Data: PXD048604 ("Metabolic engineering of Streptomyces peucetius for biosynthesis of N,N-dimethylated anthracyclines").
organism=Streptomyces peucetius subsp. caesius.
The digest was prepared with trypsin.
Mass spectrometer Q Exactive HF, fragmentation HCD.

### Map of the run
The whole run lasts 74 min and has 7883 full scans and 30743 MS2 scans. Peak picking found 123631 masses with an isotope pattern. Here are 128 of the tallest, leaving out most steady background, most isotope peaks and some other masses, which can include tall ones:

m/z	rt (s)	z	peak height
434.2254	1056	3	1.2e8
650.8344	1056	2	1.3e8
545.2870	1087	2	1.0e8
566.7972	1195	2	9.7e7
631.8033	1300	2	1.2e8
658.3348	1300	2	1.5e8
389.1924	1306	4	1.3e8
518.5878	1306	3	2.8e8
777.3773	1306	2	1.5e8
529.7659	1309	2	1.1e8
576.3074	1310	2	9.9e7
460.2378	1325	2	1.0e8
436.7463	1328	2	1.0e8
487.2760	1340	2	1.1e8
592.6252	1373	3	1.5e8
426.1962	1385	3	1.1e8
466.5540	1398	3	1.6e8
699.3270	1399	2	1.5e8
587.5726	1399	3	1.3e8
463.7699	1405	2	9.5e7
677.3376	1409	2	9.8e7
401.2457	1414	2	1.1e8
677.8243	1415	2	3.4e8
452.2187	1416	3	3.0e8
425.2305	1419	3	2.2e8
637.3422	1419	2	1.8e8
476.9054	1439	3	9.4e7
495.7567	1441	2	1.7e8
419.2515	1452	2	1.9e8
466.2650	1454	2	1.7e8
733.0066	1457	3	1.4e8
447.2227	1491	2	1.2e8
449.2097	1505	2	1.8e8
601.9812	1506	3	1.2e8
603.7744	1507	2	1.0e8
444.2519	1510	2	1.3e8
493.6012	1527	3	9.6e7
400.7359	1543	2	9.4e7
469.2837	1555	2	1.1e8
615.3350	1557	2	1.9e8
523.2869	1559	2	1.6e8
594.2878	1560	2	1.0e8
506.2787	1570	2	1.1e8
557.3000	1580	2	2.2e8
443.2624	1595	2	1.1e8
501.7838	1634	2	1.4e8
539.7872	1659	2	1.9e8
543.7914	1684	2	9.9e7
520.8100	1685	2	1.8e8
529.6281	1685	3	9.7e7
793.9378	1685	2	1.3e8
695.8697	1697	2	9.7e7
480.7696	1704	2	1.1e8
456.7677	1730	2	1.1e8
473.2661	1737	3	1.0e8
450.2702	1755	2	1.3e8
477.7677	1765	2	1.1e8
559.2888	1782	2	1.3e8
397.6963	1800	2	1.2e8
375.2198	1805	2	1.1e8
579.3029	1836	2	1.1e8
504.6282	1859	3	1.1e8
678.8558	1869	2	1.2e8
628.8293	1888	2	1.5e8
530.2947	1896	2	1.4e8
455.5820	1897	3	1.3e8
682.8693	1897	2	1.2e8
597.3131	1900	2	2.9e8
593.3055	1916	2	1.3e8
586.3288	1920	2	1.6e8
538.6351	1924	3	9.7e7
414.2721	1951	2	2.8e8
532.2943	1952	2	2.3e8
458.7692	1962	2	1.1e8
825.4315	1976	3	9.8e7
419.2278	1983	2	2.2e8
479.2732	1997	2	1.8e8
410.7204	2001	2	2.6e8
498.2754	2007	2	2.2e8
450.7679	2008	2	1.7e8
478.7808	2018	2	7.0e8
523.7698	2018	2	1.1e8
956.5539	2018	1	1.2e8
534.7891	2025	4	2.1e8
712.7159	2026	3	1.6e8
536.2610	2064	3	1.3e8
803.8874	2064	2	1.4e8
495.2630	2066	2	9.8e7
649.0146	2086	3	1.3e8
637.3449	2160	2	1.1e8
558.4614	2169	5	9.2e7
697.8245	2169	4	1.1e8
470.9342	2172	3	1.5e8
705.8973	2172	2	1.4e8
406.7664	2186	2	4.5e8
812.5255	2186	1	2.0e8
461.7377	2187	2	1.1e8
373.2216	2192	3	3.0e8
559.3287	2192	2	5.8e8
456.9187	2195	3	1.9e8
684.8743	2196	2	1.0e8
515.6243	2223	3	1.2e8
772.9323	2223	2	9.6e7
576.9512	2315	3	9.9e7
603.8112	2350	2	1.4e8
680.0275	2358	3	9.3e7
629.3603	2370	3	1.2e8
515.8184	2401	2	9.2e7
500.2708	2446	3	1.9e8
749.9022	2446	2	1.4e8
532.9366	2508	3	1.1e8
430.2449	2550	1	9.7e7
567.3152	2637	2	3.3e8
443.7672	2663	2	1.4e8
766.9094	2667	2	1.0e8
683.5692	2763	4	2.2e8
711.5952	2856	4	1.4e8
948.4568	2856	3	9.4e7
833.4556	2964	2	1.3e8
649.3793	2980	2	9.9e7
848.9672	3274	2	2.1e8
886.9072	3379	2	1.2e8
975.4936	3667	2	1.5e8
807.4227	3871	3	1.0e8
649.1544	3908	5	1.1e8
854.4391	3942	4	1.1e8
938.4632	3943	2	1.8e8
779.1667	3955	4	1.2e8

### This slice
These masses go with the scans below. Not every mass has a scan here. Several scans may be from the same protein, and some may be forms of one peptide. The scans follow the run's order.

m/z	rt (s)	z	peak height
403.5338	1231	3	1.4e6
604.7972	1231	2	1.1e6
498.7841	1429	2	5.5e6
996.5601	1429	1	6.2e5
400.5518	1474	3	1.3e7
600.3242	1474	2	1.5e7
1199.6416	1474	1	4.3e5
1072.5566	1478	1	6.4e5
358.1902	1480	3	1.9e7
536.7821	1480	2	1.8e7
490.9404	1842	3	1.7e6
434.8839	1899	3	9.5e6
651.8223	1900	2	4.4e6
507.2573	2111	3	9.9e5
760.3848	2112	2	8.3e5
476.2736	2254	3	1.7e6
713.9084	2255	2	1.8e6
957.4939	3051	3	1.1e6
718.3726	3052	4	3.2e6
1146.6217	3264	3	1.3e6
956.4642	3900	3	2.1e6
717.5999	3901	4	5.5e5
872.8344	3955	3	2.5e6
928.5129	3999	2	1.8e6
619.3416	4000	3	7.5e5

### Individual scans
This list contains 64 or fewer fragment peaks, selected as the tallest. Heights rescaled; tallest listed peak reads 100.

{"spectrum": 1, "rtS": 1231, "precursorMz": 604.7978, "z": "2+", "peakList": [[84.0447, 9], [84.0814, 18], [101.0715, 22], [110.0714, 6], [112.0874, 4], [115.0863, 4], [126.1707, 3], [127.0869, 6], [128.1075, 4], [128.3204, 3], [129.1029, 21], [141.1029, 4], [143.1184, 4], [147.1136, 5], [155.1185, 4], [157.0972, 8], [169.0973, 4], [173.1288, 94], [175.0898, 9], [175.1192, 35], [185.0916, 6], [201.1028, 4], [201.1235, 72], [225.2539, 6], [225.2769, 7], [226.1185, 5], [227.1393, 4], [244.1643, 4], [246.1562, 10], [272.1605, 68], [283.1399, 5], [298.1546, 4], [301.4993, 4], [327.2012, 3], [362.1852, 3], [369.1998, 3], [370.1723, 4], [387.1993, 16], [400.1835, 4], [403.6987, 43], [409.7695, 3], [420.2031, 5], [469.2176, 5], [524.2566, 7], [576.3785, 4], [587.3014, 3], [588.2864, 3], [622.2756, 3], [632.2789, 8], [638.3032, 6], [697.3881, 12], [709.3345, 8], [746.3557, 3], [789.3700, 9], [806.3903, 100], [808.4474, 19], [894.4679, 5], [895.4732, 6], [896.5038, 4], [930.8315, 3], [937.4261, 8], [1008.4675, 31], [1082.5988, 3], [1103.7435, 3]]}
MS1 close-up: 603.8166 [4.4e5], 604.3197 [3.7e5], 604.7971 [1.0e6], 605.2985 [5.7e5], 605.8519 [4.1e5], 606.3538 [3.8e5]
Sequences that fit: {"TVAMPANHPDR": "99%"}
Explained peaks:
y1: 175.1192
y3: 387.1993
y4: 524.2566
y5: 638.3032
y6: 709.3345
y7: 806.3903
y7^2: 403.6987
y8: 937.4261
y8^2: 469.2176
y9: 1008.4675
b2: 201.1235
b3: 272.1605
y3-17: 370.1723
y7-17: 789.3700
a2: 173.1288
a3: 244.1643
PA-28 internal: 141.1029
PA internal: 169.0973
PAN internal: 283.1399
PANHPD internal: 632.2789
immonium H: 110.0714
immonium R-17: 112.0874

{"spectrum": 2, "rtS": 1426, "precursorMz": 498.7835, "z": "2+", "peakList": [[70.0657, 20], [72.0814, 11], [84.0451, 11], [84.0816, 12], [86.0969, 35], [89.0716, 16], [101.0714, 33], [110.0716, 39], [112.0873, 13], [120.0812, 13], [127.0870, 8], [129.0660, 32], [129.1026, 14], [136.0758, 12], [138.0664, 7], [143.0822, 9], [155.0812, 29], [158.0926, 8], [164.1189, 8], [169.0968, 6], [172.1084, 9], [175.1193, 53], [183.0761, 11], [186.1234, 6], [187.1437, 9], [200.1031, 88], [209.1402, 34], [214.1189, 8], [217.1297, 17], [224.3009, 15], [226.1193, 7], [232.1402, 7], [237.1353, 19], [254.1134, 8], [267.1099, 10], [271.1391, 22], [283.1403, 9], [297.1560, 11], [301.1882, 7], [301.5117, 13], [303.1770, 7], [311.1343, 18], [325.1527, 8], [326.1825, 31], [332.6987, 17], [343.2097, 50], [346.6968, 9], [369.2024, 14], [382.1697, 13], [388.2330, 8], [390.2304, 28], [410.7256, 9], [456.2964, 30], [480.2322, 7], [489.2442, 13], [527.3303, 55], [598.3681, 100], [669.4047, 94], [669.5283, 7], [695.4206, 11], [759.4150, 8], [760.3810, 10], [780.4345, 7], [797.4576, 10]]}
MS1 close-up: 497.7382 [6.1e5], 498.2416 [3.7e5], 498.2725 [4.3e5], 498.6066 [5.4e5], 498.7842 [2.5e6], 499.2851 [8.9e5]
Sequences that fit: {"GAAQAAALPAR": "99%"}
Explained peaks:
y1: 175.1193
y3: 343.2097
y4: 456.2964
y5: 527.3303
y6: 598.3681
y7: 669.4047
y8: 797.4576
b2: 129.0660
b3: 200.1031
y1-17: 158.0926
y3-17: 326.1825
y8-17: 780.4345
b4-17: 311.1343
b5-17: 382.1697
a2: 101.0714
a3: 172.1084
AA internal: 143.0822
PA internal: 169.0968
AAA internal: 214.1189
AAQ internal: 271.1391
immonium P: 70.0657
immonium Q-17: 84.0451
immonium L/I: 86.0969
immonium R-17: 112.0873

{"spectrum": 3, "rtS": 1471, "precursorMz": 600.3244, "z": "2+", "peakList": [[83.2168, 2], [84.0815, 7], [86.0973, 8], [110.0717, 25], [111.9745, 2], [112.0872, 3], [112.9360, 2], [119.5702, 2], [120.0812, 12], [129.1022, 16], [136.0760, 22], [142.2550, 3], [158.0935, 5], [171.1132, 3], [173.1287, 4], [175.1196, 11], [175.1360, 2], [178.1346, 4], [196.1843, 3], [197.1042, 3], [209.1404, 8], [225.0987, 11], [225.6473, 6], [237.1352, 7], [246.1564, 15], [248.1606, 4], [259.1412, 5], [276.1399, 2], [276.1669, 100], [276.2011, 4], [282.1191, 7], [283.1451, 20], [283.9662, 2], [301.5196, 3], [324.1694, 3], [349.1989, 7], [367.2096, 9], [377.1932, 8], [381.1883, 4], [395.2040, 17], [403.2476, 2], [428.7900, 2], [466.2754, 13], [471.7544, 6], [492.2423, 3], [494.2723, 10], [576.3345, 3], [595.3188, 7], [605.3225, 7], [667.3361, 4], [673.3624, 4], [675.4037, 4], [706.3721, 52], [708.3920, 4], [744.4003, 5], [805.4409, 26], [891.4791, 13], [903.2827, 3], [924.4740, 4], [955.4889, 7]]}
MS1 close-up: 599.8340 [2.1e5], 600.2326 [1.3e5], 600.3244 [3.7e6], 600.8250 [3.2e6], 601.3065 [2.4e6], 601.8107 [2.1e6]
Sequences that fit: {"LGSHVTITDTR": "99%"}
Explained peaks:
y1: 175.1196
y2: 276.1669
y4: 492.2423
y5: 605.3225
y6: 706.3721
y7: 805.4409
y8^2: 471.7544
b2: 171.1132
b4: 395.2040
b5: 494.2723
b6: 595.3188
b9: 924.4740
y1-17: 158.0935
y2-17: 259.1412
b4-18: 377.1932
a4: 367.2096
a5: 466.2754
SH-28 internal: 197.1042
HV-28 internal: 209.1404
SH internal: 225.0987
HV internal: 237.1352
GSH internal: 282.1191
SHV internal: 324.1694
GSHV internal: 381.1883
immonium L/I: 86.0973
immonium H: 110.0717
immonium R-17: 112.0872

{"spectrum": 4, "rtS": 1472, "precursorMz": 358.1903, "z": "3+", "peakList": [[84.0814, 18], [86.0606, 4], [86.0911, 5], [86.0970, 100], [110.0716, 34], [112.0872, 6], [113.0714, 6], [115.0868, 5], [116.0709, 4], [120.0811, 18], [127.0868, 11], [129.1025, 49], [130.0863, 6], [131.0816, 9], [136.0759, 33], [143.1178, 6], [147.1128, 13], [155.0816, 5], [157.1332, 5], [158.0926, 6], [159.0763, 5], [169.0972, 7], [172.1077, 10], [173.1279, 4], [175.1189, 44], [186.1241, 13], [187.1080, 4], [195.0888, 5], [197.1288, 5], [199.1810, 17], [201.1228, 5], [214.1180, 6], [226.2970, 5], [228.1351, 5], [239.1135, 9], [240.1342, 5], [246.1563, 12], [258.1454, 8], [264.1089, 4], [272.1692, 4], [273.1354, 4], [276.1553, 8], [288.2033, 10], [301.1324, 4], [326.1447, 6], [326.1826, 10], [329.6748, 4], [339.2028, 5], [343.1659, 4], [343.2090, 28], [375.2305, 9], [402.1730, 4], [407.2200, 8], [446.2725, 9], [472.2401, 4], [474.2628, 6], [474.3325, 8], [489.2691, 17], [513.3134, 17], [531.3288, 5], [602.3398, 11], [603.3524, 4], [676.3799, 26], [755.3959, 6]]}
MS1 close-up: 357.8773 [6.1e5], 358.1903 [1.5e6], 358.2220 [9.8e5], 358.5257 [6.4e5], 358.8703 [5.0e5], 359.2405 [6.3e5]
Sequences that fit: {"ASTHYGLPAR": "99%"}
Explained peaks:
y1: 175.1189
y2: 246.1563
y3: 343.2090
y3^2: 172.1077
y5: 513.3134
y6: 676.3799
y7^2: 407.2200
b2: 159.0763
y1-17: 158.0926
y3-17: 326.1826
a2: 131.0816
PA internal: 169.0972
TH internal: 239.1135
STH internal: 326.1447
GLPA internal: 339.2028
immonium L/I: 86.0970
immonium H: 110.0716
immonium R-17: 112.0872
immonium Y: 136.0759

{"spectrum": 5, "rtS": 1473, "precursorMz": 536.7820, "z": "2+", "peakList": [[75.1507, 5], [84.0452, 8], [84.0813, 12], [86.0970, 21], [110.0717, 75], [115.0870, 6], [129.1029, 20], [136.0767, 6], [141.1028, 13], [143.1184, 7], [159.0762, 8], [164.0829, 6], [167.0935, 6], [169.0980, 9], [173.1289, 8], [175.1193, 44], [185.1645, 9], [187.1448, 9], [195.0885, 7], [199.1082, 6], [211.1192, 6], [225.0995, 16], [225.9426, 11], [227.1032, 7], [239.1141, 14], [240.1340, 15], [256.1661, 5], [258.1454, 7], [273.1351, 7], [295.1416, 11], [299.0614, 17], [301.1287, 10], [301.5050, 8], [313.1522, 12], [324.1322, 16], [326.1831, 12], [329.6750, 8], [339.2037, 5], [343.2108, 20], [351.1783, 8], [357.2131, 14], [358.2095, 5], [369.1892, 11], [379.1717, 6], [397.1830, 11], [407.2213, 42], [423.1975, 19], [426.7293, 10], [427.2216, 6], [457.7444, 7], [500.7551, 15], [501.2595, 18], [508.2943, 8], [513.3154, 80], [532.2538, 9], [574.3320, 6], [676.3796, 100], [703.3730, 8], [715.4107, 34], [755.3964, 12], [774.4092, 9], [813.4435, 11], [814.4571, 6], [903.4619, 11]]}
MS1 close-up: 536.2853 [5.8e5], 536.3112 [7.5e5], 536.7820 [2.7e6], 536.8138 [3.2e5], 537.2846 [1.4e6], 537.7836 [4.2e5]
The same neutral mass as scan 4, in a different charge state and at about the same time. Shared peaks include that scan's b2, y1, y3, y5, y6 and y7^2.
Sequences that fit: {"ASTHYGLPAR": "99%"}
Explained peaks:
y1: 175.1193
y3: 343.2108
y5: 513.3154
y6: 676.3796
y7: 813.4435
y7^2: 407.2213
y8^2: 457.7444
y9^2: 501.2595
b2: 159.0762
b4: 397.1830
y3-17: 326.1831
b4-18: 379.1717
a4: 369.1892
PA-28 internal: 141.1028
PA internal: 169.0980
TH-28 internal: 211.1192
TH internal: 239.1141
HY-28 internal: 273.1351
HY internal: 301.1287
GLPA internal: 339.2037
immonium L/I: 86.0970
immonium H: 110.0717
immonium Y: 136.0767

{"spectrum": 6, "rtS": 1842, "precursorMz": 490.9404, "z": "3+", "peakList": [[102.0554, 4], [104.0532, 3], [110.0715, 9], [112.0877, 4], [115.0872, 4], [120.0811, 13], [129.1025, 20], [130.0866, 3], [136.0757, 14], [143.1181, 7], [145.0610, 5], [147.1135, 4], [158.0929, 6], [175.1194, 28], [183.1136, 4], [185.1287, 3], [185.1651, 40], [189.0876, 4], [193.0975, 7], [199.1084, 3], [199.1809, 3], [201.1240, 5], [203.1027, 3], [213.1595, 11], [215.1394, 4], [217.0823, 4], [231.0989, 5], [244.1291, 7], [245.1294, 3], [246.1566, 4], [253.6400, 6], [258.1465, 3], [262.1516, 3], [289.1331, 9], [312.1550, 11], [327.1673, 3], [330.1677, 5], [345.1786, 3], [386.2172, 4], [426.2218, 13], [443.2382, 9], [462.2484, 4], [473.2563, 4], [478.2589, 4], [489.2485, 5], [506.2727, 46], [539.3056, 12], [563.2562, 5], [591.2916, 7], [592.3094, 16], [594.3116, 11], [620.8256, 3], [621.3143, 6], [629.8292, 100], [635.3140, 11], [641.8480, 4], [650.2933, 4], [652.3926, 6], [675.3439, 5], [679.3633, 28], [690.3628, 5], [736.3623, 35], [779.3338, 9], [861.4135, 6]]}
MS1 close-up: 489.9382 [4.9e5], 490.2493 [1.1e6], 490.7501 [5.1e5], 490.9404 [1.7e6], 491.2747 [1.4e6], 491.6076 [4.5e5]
Sequences that fit: {"IVAGLRGETGGRLDG": "90%"}
Explained peaks:
y7: 675.3439
y9: 861.4135
y12^2: 594.3116
y13^2: 629.8292
y14^2: 679.3633
b2: 213.1595
y13-18^2: 620.8256
y13-17^2: 621.3143
a2: 185.1651
ET-28 internal: 203.1027
ET internal: 231.0989
immonium E: 102.0554
immonium R-17: 112.0877
Likely co-fragmented peptide: SGVTEPFSR, 2+, precursor 490.25. Ions: b2 145.0610, y1 175.1194, b3 244.1291, y2 262.1516, b4 345.1786, y4 506.2727, y5 635.3140, y6 736.3623

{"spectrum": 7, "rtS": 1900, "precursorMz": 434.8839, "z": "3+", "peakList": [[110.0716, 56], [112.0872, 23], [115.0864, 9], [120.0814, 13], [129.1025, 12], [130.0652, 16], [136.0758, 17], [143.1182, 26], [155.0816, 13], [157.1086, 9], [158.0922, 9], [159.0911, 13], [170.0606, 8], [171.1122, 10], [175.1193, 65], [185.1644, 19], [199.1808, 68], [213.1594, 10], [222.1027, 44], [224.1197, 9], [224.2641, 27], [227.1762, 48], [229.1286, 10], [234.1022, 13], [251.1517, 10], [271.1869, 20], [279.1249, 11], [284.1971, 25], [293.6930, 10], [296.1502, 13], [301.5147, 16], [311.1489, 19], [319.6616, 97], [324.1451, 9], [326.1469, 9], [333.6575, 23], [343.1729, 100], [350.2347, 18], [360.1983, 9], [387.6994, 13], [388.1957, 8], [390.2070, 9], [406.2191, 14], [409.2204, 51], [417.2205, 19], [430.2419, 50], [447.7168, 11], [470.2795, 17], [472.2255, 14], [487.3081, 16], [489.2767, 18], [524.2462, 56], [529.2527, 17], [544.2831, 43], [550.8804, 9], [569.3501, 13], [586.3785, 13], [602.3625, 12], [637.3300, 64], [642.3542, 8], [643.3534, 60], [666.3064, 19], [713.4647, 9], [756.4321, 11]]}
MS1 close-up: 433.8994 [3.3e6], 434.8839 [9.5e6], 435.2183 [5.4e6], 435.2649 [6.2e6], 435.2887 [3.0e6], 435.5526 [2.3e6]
Sequences that fit: {"RADWHLDYAR": "99%"}
Explained peaks:
y1: 175.1193
y3: 409.2204
y4: 524.2462
y5: 637.3300
y6^2: 387.6994
b3: 343.1729
b4: 529.2527
b5: 666.3064
b5^2: 333.6575
b6^2: 390.2070
b7^2: 447.7168
y1-18: 157.1086
y1-17: 158.0922
y2-17: 229.1286
y7-17^2: 472.2255
b3-17: 326.1469
immonium H: 110.0716
immonium R-17: 112.0872
immonium Y: 136.0758
immonium W: 159.0911
Likely co-fragmented peptide: LLVNPTGR, 2+, precursor 435.26. Ions: b2 227.1762, y4 430.2419, y5 544.2831, y6 643.3534, y7 756.4321

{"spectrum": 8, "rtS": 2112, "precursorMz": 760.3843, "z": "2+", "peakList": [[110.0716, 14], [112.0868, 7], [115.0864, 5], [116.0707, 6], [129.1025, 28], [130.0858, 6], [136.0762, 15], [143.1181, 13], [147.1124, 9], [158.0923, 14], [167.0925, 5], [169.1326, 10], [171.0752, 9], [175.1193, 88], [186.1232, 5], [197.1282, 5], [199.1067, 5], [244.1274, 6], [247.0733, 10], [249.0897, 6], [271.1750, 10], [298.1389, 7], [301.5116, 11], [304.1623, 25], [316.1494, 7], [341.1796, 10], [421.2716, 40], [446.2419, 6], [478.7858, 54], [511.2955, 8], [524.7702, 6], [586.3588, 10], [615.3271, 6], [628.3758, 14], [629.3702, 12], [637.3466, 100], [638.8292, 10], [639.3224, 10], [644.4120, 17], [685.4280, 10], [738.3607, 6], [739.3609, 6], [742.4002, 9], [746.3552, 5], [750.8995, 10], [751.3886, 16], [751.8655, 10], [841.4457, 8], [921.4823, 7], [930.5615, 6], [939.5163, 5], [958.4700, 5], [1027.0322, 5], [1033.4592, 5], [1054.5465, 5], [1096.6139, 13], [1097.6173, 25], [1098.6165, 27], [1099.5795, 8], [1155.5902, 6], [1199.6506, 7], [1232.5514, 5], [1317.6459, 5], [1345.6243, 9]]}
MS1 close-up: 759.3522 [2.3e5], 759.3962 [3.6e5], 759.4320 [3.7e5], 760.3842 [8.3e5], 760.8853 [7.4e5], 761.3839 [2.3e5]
Sequences that fit: {"MDTTDDRVVQALR": "99%"}
Explained peaks:
y1: 175.1193
y5: 586.3588
y6: 685.4280
y7^2: 421.2716
y8^2: 478.7858
y11^2: 637.3466
b2: 247.0733
b9: 1033.4592
b11: 1232.5514
b12: 1345.6243
y1-17: 158.0923
y2-17: 271.1750
y9-17: 1054.5465
y10-17: 1155.5902
a12: 1317.6459
parent-18^2: 751.3886
parent-17^2: 751.8655
immonium R-17: 112.0868

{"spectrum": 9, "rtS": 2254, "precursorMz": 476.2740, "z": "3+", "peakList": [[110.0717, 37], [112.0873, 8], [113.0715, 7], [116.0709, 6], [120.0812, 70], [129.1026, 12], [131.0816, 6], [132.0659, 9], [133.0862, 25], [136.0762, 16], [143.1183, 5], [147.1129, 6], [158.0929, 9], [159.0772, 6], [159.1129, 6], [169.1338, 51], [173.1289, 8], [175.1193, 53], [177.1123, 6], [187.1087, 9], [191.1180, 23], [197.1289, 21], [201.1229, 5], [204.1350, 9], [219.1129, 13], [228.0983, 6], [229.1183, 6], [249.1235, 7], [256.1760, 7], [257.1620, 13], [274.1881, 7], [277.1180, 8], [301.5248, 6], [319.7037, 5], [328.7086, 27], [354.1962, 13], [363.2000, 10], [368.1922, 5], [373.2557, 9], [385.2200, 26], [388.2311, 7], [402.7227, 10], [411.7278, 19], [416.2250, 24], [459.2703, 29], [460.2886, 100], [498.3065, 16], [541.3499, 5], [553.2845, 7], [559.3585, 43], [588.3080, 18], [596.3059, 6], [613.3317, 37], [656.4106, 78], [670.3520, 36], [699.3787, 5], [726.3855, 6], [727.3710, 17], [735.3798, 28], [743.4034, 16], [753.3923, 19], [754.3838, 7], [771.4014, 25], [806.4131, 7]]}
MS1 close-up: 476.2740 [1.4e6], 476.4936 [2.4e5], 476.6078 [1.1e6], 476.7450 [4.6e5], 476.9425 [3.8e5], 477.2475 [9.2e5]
Sequences that fit: {"RVELDGTPVSVVR": "99%"}
Explained peaks:
y1: 175.1193
y2: 274.1881
y3: 373.2557
y4: 460.2886
y5: 559.3585
y6: 656.4106
y6^2: 328.7086
b2: 256.1760
b3: 385.2200
b4: 498.3065
b5: 613.3317
b6: 670.3520
b7: 771.4014
y1-17: 158.0929
y2-17: 257.1620
y5-18: 541.3499
y6-18^2: 319.7037
b3-17: 368.1922
b5-17: 596.3059
b7-18: 753.3923
a7: 743.4034
GT-28 internal: 131.0816
GT internal: 159.0772
VS-28 internal: 159.1129
PV-28 internal: 169.1338
VS internal: 187.1087
PV internal: 197.1289
VE-28 internal: 201.1229
VE internal: 229.1183
immonium R-17: 112.0873

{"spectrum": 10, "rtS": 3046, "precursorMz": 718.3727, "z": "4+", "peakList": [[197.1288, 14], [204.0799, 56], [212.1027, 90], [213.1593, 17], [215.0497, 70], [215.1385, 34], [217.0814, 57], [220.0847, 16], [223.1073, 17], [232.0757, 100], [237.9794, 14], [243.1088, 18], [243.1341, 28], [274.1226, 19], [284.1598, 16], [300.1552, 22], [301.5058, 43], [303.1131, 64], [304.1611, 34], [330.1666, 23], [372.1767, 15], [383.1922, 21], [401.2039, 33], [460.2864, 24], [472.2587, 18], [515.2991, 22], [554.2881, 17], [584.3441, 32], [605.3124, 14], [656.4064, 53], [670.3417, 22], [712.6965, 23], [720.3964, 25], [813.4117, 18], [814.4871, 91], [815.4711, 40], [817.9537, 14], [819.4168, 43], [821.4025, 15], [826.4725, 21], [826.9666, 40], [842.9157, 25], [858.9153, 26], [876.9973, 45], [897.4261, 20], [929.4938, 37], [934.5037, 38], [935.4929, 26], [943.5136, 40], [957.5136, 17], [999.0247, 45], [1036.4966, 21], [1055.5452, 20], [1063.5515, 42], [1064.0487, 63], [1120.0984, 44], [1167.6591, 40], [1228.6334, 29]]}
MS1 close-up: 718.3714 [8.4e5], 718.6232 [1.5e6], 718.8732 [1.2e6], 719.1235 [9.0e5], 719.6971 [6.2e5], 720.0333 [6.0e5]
Sequences that fit: {"AC[+57.0215]ALSELEEDTPKRVELDGTPVSVVR": "90%"}
Explained peaks:
y4: 460.2864
y6: 656.4064
y8: 814.4871
y9: 929.4938
y15^2: 826.4725
y16^2: 876.9973
y17^2: 934.5037
y18^2: 999.0247
y19^2: 1063.5515
y20^2: 1120.0984
b2: 232.0757
b3: 303.1131
y15-17^2: 817.9537
a2: 204.0799
PVS internal: 284.1598
LSE internal: 330.1666
ELE internal: 372.1767
ALSE internal: 401.2039
y15^2 iso1: 826.9666
y19^2 iso1: 1064.0487

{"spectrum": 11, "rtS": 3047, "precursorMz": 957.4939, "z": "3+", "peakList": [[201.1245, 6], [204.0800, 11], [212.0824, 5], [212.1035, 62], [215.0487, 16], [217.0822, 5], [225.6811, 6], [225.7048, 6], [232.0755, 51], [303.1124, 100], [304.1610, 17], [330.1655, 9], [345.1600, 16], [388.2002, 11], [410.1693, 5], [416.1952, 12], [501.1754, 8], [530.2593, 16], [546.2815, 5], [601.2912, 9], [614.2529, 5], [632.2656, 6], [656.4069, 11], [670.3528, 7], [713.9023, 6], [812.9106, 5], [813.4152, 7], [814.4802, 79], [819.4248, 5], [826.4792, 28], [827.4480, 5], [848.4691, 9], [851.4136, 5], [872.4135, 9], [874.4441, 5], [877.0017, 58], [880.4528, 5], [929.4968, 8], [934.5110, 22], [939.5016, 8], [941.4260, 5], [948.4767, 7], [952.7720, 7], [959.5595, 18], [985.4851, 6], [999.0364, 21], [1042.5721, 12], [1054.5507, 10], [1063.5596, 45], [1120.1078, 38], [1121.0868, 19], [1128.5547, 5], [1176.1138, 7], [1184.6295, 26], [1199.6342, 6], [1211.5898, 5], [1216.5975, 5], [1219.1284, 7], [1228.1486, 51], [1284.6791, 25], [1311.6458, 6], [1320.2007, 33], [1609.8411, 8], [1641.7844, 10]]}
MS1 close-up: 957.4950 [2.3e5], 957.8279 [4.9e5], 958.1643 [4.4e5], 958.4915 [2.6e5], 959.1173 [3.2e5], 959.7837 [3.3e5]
Same neutral mass as scan 10, at another charge and at about the same time. The peaks in common include scan 10's y8, y9, y15^2, y16^2, y17^2, y18^2, y19^2 and y20^2.
Sequences that fit: {"AC[+57.0215]ALSELEEDTPKRVELDGTPVSVVR": "99%"}
Explained peaks:
y6: 656.4069
y8: 814.4802
y9: 929.4968
y10: 1042.5721
y13^2: 713.9023
y15^2: 826.4792
y16^2: 877.0017
y17^2: 934.5110
y18^2: 999.0364
y19^2: 1063.5596
y20^2: 1120.1078
y21^2: 1184.6295
y22^2: 1228.1486
y23^2: 1284.6791
y24^2: 1320.2007
b2: 232.0755
b3: 303.1124
b4: 416.1952
b6: 632.2656
y19-18^2: 1054.5507
y21-17^2: 1176.1138
y22-18^2: 1219.1284
b6-18: 614.2529
a2: 204.0800
a4: 388.2002
LS internal: 201.1245
SE internal: 217.0822
LSE internal: 330.1655
C[+57.0215]AL internal: 345.1600

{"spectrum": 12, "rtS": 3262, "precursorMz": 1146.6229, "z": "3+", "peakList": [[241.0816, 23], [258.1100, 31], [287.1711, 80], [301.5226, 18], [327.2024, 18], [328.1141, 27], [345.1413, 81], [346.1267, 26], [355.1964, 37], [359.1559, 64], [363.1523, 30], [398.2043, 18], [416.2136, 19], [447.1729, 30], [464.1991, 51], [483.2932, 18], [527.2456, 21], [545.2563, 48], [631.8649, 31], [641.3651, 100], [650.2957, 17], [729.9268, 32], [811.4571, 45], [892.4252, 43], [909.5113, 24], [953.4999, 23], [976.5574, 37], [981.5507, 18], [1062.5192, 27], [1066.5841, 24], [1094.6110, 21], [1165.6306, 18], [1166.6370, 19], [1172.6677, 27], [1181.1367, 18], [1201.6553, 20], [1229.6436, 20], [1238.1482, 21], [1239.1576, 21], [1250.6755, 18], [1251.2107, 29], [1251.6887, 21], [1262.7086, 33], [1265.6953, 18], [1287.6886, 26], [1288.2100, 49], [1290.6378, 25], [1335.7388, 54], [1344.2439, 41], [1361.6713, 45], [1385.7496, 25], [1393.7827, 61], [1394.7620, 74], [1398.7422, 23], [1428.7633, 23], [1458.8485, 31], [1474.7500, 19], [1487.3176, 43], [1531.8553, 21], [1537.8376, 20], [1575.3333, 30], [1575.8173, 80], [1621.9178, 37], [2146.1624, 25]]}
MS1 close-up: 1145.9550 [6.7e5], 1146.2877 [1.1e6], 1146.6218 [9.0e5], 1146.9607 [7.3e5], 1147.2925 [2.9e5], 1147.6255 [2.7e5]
Sequences that fit: {"TGKPSGLPATRPVPVYPVKIEGDDVLVSVTQES selected as M+2": "90%"}
Explained peaks:
y3: 363.1523
y4: 464.1991
y6: 650.2957
y30^2: 1575.3333
b3: 287.1711
b7: 641.3651
b11: 1066.5841
b13: 1262.7086
b13^2: 631.8649
b15: 1458.8485
b15^2: 729.9268
b16: 1621.9178
b16^2: 811.4571
b18^2: 909.5113
b21^2: 1094.6110
b24^2: 1238.1482
b25^2: 1287.6886
b26^2: 1344.2439
b27^2: 1393.7827
y3-18: 345.1413
y3-17: 346.1267
y4-17: 447.1729
y5-18: 545.2563
b24-17^2: 1229.6436
b26-17^2: 1335.7388
b28-17^2: 1428.7633
QE internal: 258.1100
PSGL internal: 355.1964
TQE internal: 359.1559
SVTQ internal: 416.2136

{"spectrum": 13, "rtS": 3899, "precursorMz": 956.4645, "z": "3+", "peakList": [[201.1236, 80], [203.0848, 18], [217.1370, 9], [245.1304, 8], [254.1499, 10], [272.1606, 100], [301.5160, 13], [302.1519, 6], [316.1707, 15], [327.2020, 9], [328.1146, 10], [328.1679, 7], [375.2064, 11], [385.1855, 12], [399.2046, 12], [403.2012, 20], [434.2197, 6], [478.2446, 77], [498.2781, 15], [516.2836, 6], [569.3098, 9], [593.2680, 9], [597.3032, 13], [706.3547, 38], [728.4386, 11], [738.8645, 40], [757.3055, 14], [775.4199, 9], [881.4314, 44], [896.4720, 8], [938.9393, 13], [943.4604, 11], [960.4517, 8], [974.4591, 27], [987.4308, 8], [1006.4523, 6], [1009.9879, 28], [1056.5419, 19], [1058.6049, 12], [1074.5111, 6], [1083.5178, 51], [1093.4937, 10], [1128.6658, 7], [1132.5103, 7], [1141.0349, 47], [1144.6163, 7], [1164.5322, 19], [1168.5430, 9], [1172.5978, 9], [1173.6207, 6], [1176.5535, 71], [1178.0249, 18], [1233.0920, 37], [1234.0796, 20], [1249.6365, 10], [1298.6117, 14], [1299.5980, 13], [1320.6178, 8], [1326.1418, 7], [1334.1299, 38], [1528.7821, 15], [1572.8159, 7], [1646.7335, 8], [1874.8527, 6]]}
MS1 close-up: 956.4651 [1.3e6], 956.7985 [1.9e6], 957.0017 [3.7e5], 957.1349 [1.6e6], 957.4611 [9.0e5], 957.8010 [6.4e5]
Sequences that fit: {"TVAMLADFAADAVDRGVASGQDIDTAMR": "99%"}
Explained peaks:
y4: 478.2446
y5: 593.2680
y6: 706.3547
y10: 1093.4937
y11: 1164.5322
y13: 1320.6178
y14^2: 738.8645
y17^2: 881.4314
y18^2: 938.9393
y19^2: 974.4591
y20^2: 1009.9879
y21^2: 1083.5178
y22^2: 1141.0349
y23^2: 1176.5535
y24^2: 1233.0920
y25^2: 1298.6117
y26^2: 1334.1299
b2: 201.1236
b3: 272.1606
b4: 403.2012
b5: 516.2836
y21-18^2: 1074.5111
y22-17^2: 1132.5103
b3-18: 254.1499
b5-18: 498.2781
b6-18: 569.3098
a4: 375.2064
AM internal: 203.0848
ML-28 internal: 217.1370
ML internal: 245.1304
VAM internal: 302.1519
AML internal: 316.1707

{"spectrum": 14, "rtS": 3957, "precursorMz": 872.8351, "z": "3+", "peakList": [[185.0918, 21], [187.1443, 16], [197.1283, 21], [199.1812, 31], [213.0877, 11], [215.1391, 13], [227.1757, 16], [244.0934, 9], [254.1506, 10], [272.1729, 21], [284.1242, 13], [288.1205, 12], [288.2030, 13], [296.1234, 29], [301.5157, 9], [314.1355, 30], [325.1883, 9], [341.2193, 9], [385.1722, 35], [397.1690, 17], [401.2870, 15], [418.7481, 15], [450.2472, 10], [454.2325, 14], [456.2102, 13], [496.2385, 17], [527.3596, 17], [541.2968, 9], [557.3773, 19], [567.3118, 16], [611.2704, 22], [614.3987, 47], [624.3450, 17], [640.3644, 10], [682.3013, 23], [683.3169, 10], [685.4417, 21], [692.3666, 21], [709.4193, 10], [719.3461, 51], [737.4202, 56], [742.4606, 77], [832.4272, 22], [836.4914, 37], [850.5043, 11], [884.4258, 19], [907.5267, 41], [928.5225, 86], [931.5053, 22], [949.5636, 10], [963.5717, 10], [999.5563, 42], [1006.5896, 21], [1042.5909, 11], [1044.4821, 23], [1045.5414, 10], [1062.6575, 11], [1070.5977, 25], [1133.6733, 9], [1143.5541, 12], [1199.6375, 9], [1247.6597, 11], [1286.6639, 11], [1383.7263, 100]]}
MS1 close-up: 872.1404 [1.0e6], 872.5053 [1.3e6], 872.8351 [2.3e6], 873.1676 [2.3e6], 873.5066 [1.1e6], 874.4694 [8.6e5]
Sequences that fit: {"LIPVGAELGLVAVPSEAAGEGAGGVLLR selected as M+1": "98%"}
Explained peaks:
y2: 288.2030
y3: 401.2870
y5: 557.3773
y6: 614.3987
y7: 685.4417
y8: 742.4606
y10: 928.5225
y11: 999.5563
y12: 1070.5977
y13: 1199.6375
y14: 1286.6639
y15: 1383.7263
y15^2: 692.3666
b2: 227.1757
b9: 850.5043
b11: 1062.6575
a2: 199.1812
PS internal: 185.0918
PV internal: 197.1283
GEG internal: 244.0934
PVG internal: 254.1506
SEA internal: 288.1205
PSE-18 internal: 296.1234
PSE internal: 314.1355
PVGA internal: 325.1883
GLVA internal: 341.2193
PSEA internal: 385.1722
PVGAE internal: 454.2325
PSEAA internal: 456.2102
PVGAEL internal: 567.3118

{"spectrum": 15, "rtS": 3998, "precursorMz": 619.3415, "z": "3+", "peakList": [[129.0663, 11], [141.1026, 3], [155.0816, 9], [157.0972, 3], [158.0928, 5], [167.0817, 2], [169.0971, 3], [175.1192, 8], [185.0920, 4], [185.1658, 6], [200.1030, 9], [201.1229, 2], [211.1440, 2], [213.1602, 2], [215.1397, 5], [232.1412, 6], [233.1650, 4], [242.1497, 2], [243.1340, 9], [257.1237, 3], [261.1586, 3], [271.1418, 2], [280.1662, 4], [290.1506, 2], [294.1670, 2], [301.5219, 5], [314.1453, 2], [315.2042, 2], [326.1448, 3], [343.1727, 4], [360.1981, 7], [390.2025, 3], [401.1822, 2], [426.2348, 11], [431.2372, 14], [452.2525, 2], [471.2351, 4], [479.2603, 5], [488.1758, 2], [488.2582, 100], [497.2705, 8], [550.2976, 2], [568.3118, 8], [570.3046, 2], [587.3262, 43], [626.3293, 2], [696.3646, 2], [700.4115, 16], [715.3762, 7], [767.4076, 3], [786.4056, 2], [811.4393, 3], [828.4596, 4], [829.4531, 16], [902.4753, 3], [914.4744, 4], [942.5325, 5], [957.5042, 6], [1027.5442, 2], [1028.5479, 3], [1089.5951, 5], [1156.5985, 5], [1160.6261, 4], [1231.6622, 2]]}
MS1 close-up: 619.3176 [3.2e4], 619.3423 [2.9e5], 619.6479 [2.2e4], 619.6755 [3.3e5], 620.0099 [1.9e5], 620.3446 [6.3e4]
Sequences that fit: {"GAAPSLQAAFLELVGAQGR": "99%"}
Explained peaks:
y1: 175.1192
y2: 232.1412
y3: 360.1981
y4: 431.2372
y5: 488.2582
y6: 587.3262
y6^2: 294.1670
y7: 700.4115
y8: 829.4531
y9: 942.5325
y10: 1089.5951
y11: 1160.6261
y12: 1231.6622
b2: 129.0663
b3: 200.1030
b6: 497.2705
b8: 696.3646
b9: 767.4076
b10: 914.4744
b11: 1027.5442
b12: 1156.5985
y1-17: 158.0928
y3-17: 343.1727
y5-17: 471.2351
y6-17: 570.3046
y8-18: 811.4393
b6-18: 479.2603
AP-28 internal: 141.1026
VG internal: 157.0972
PS-18 internal: 167.0817
AP internal: 169.0971
PS internal: 185.0920
LV-28 internal: 185.1658
SL internal: 201.1229
LV internal: 213.1602
LE-28 internal: 215.1397
FL-28 internal: 233.1650
LQ internal: 242.1497
LE internal: 243.1340
GAQ internal: 257.1237
FL internal: 261.1586
QAA internal: 271.1418
AAF internal: 290.1506
GAQG internal: 314.1453
FLE internal: 390.2025
PSLQ internal: 426.2348
PSLQAA internal: 568.3118
b11 iso1: 1028.5479

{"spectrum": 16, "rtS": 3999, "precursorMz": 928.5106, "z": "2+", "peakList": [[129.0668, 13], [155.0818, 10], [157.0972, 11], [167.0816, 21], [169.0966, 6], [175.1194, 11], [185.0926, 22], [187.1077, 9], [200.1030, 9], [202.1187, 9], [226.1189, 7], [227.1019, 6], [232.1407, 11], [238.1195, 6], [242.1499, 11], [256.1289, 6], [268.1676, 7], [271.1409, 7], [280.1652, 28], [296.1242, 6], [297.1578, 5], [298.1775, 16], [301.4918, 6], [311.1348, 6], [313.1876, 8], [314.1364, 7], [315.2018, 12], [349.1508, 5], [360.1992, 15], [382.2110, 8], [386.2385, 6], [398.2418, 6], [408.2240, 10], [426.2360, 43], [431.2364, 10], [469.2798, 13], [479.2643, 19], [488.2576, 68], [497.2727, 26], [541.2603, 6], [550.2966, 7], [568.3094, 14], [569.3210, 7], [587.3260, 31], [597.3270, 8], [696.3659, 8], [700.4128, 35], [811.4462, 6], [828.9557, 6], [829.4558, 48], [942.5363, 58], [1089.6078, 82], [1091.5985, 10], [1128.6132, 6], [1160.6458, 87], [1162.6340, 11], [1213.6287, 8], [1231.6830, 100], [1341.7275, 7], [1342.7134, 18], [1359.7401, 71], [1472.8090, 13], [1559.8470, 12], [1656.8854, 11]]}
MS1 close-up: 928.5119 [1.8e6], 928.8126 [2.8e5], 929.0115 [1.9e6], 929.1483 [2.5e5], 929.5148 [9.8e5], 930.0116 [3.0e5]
Same neutral mass as scan 15, in a different charge state and at about the same time. The peaks in common include scan 15's y5, y6, y7, y8, y9, y10, y11 and y12.
Sequences that fit: {"GAAPSLQAAFLELVGAQGR": "99%"}
Explained peaks:
y1: 175.1194
y2: 232.1407
y3: 360.1992
y4: 431.2364
y5: 488.2576
y6: 587.3260
y7: 700.4128
y8: 829.4558
y9: 942.5363
y10: 1089.6078
y11: 1160.6458
y12: 1231.6830
y13: 1359.7401
y14: 1472.8090
y15: 1559.8470
y16^2: 828.9557
b2: 129.0668
b3: 200.1030
b4: 297.1578
b6: 497.2727
b8: 696.3659
y8-18: 811.4462
y13-18: 1341.7275
y13-17: 1342.7134
b6-18: 479.2643
a6: 469.2798
VG internal: 157.0972
PS-18 internal: 167.0816
AP internal: 169.0966
PS internal: 185.0926
APS-18 internal: 238.1195
LQ internal: 242.1499
APS internal: 256.1289
QAA internal: 271.1409
PSL-18 internal: 280.1652
PSL internal: 298.1775
LQA internal: 313.1876
PSLQ internal: 426.2360
PSLQAA internal: 568.3094

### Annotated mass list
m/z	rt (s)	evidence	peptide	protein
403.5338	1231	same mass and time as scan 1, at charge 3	TVAMPANHPDR	-
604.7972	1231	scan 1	TVAMPANHPDR	-
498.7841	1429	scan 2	GAAQAAALPAR	-
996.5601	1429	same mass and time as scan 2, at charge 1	GAAQAAALPAR	-
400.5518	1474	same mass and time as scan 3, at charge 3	LGSHVTITDTR	-
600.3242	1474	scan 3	LGSHVTITDTR	-
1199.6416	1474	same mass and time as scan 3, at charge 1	LGSHVTITDTR	-
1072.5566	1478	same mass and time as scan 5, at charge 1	ASTHYGLPAR	-
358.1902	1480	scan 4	ASTHYGLPAR	-
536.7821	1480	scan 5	ASTHYGLPAR	-
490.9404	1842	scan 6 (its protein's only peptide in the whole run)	IVAGLRGETGGRLDG	ureB (rests on one peptide)
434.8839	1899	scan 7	RADWHLDYAR	-
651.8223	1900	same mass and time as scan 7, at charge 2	RADWHLDYAR	-
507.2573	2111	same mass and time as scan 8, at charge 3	MDTTDDRVVQALR	-
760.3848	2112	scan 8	MDTTDDRVVQALR	-
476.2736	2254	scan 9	RVELDGTPVSVVR	Non-heme iron oxygenase ferredoxin subunit (A0ABY6I418)
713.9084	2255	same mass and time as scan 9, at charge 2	RVELDGTPVSVVR	Non-heme iron oxygenase ferredoxin subunit (A0ABY6I418)
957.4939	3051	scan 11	AC[+57.0215]ALSELEEDTPKRVELDGTPVSVVR	Non-heme iron oxygenase ferredoxin subunit (A0ABY6I418)
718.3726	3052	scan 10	AC[+57.0215]ALSELEEDTPKRVELDGTPVSVVR	Non-heme iron oxygenase ferredoxin subunit (A0ABY6I418)
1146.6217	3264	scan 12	TGKPSGLPATRPVPVYPVKIEGDDVLVSVTQES selected as M+2	Non-heme iron oxygenase ferredoxin subunit (A0ABY6I418)
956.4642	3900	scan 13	TVAMLADFAADAVDRGVASGQDIDTAMR	-
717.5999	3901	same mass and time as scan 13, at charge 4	TVAMLADFAADAVDRGVASGQDIDTAMR	-
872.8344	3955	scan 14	LIPVGAELGLVAVPSEAAGEGAGGVLLR selected as M+1	-
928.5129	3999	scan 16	GAAPSLQAAFLELVGAQGR	-
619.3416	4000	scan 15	GAAPSLQAAFLELVGAQGR	-

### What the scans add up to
- Scans 9, 10, 11 and 12: 3 peptides of Non-heme iron oxygenase ferredoxin subunit (OGH68_08315, A0ABY6I418). These scans cover residues 6-31 and 73-105 of its 105 residues.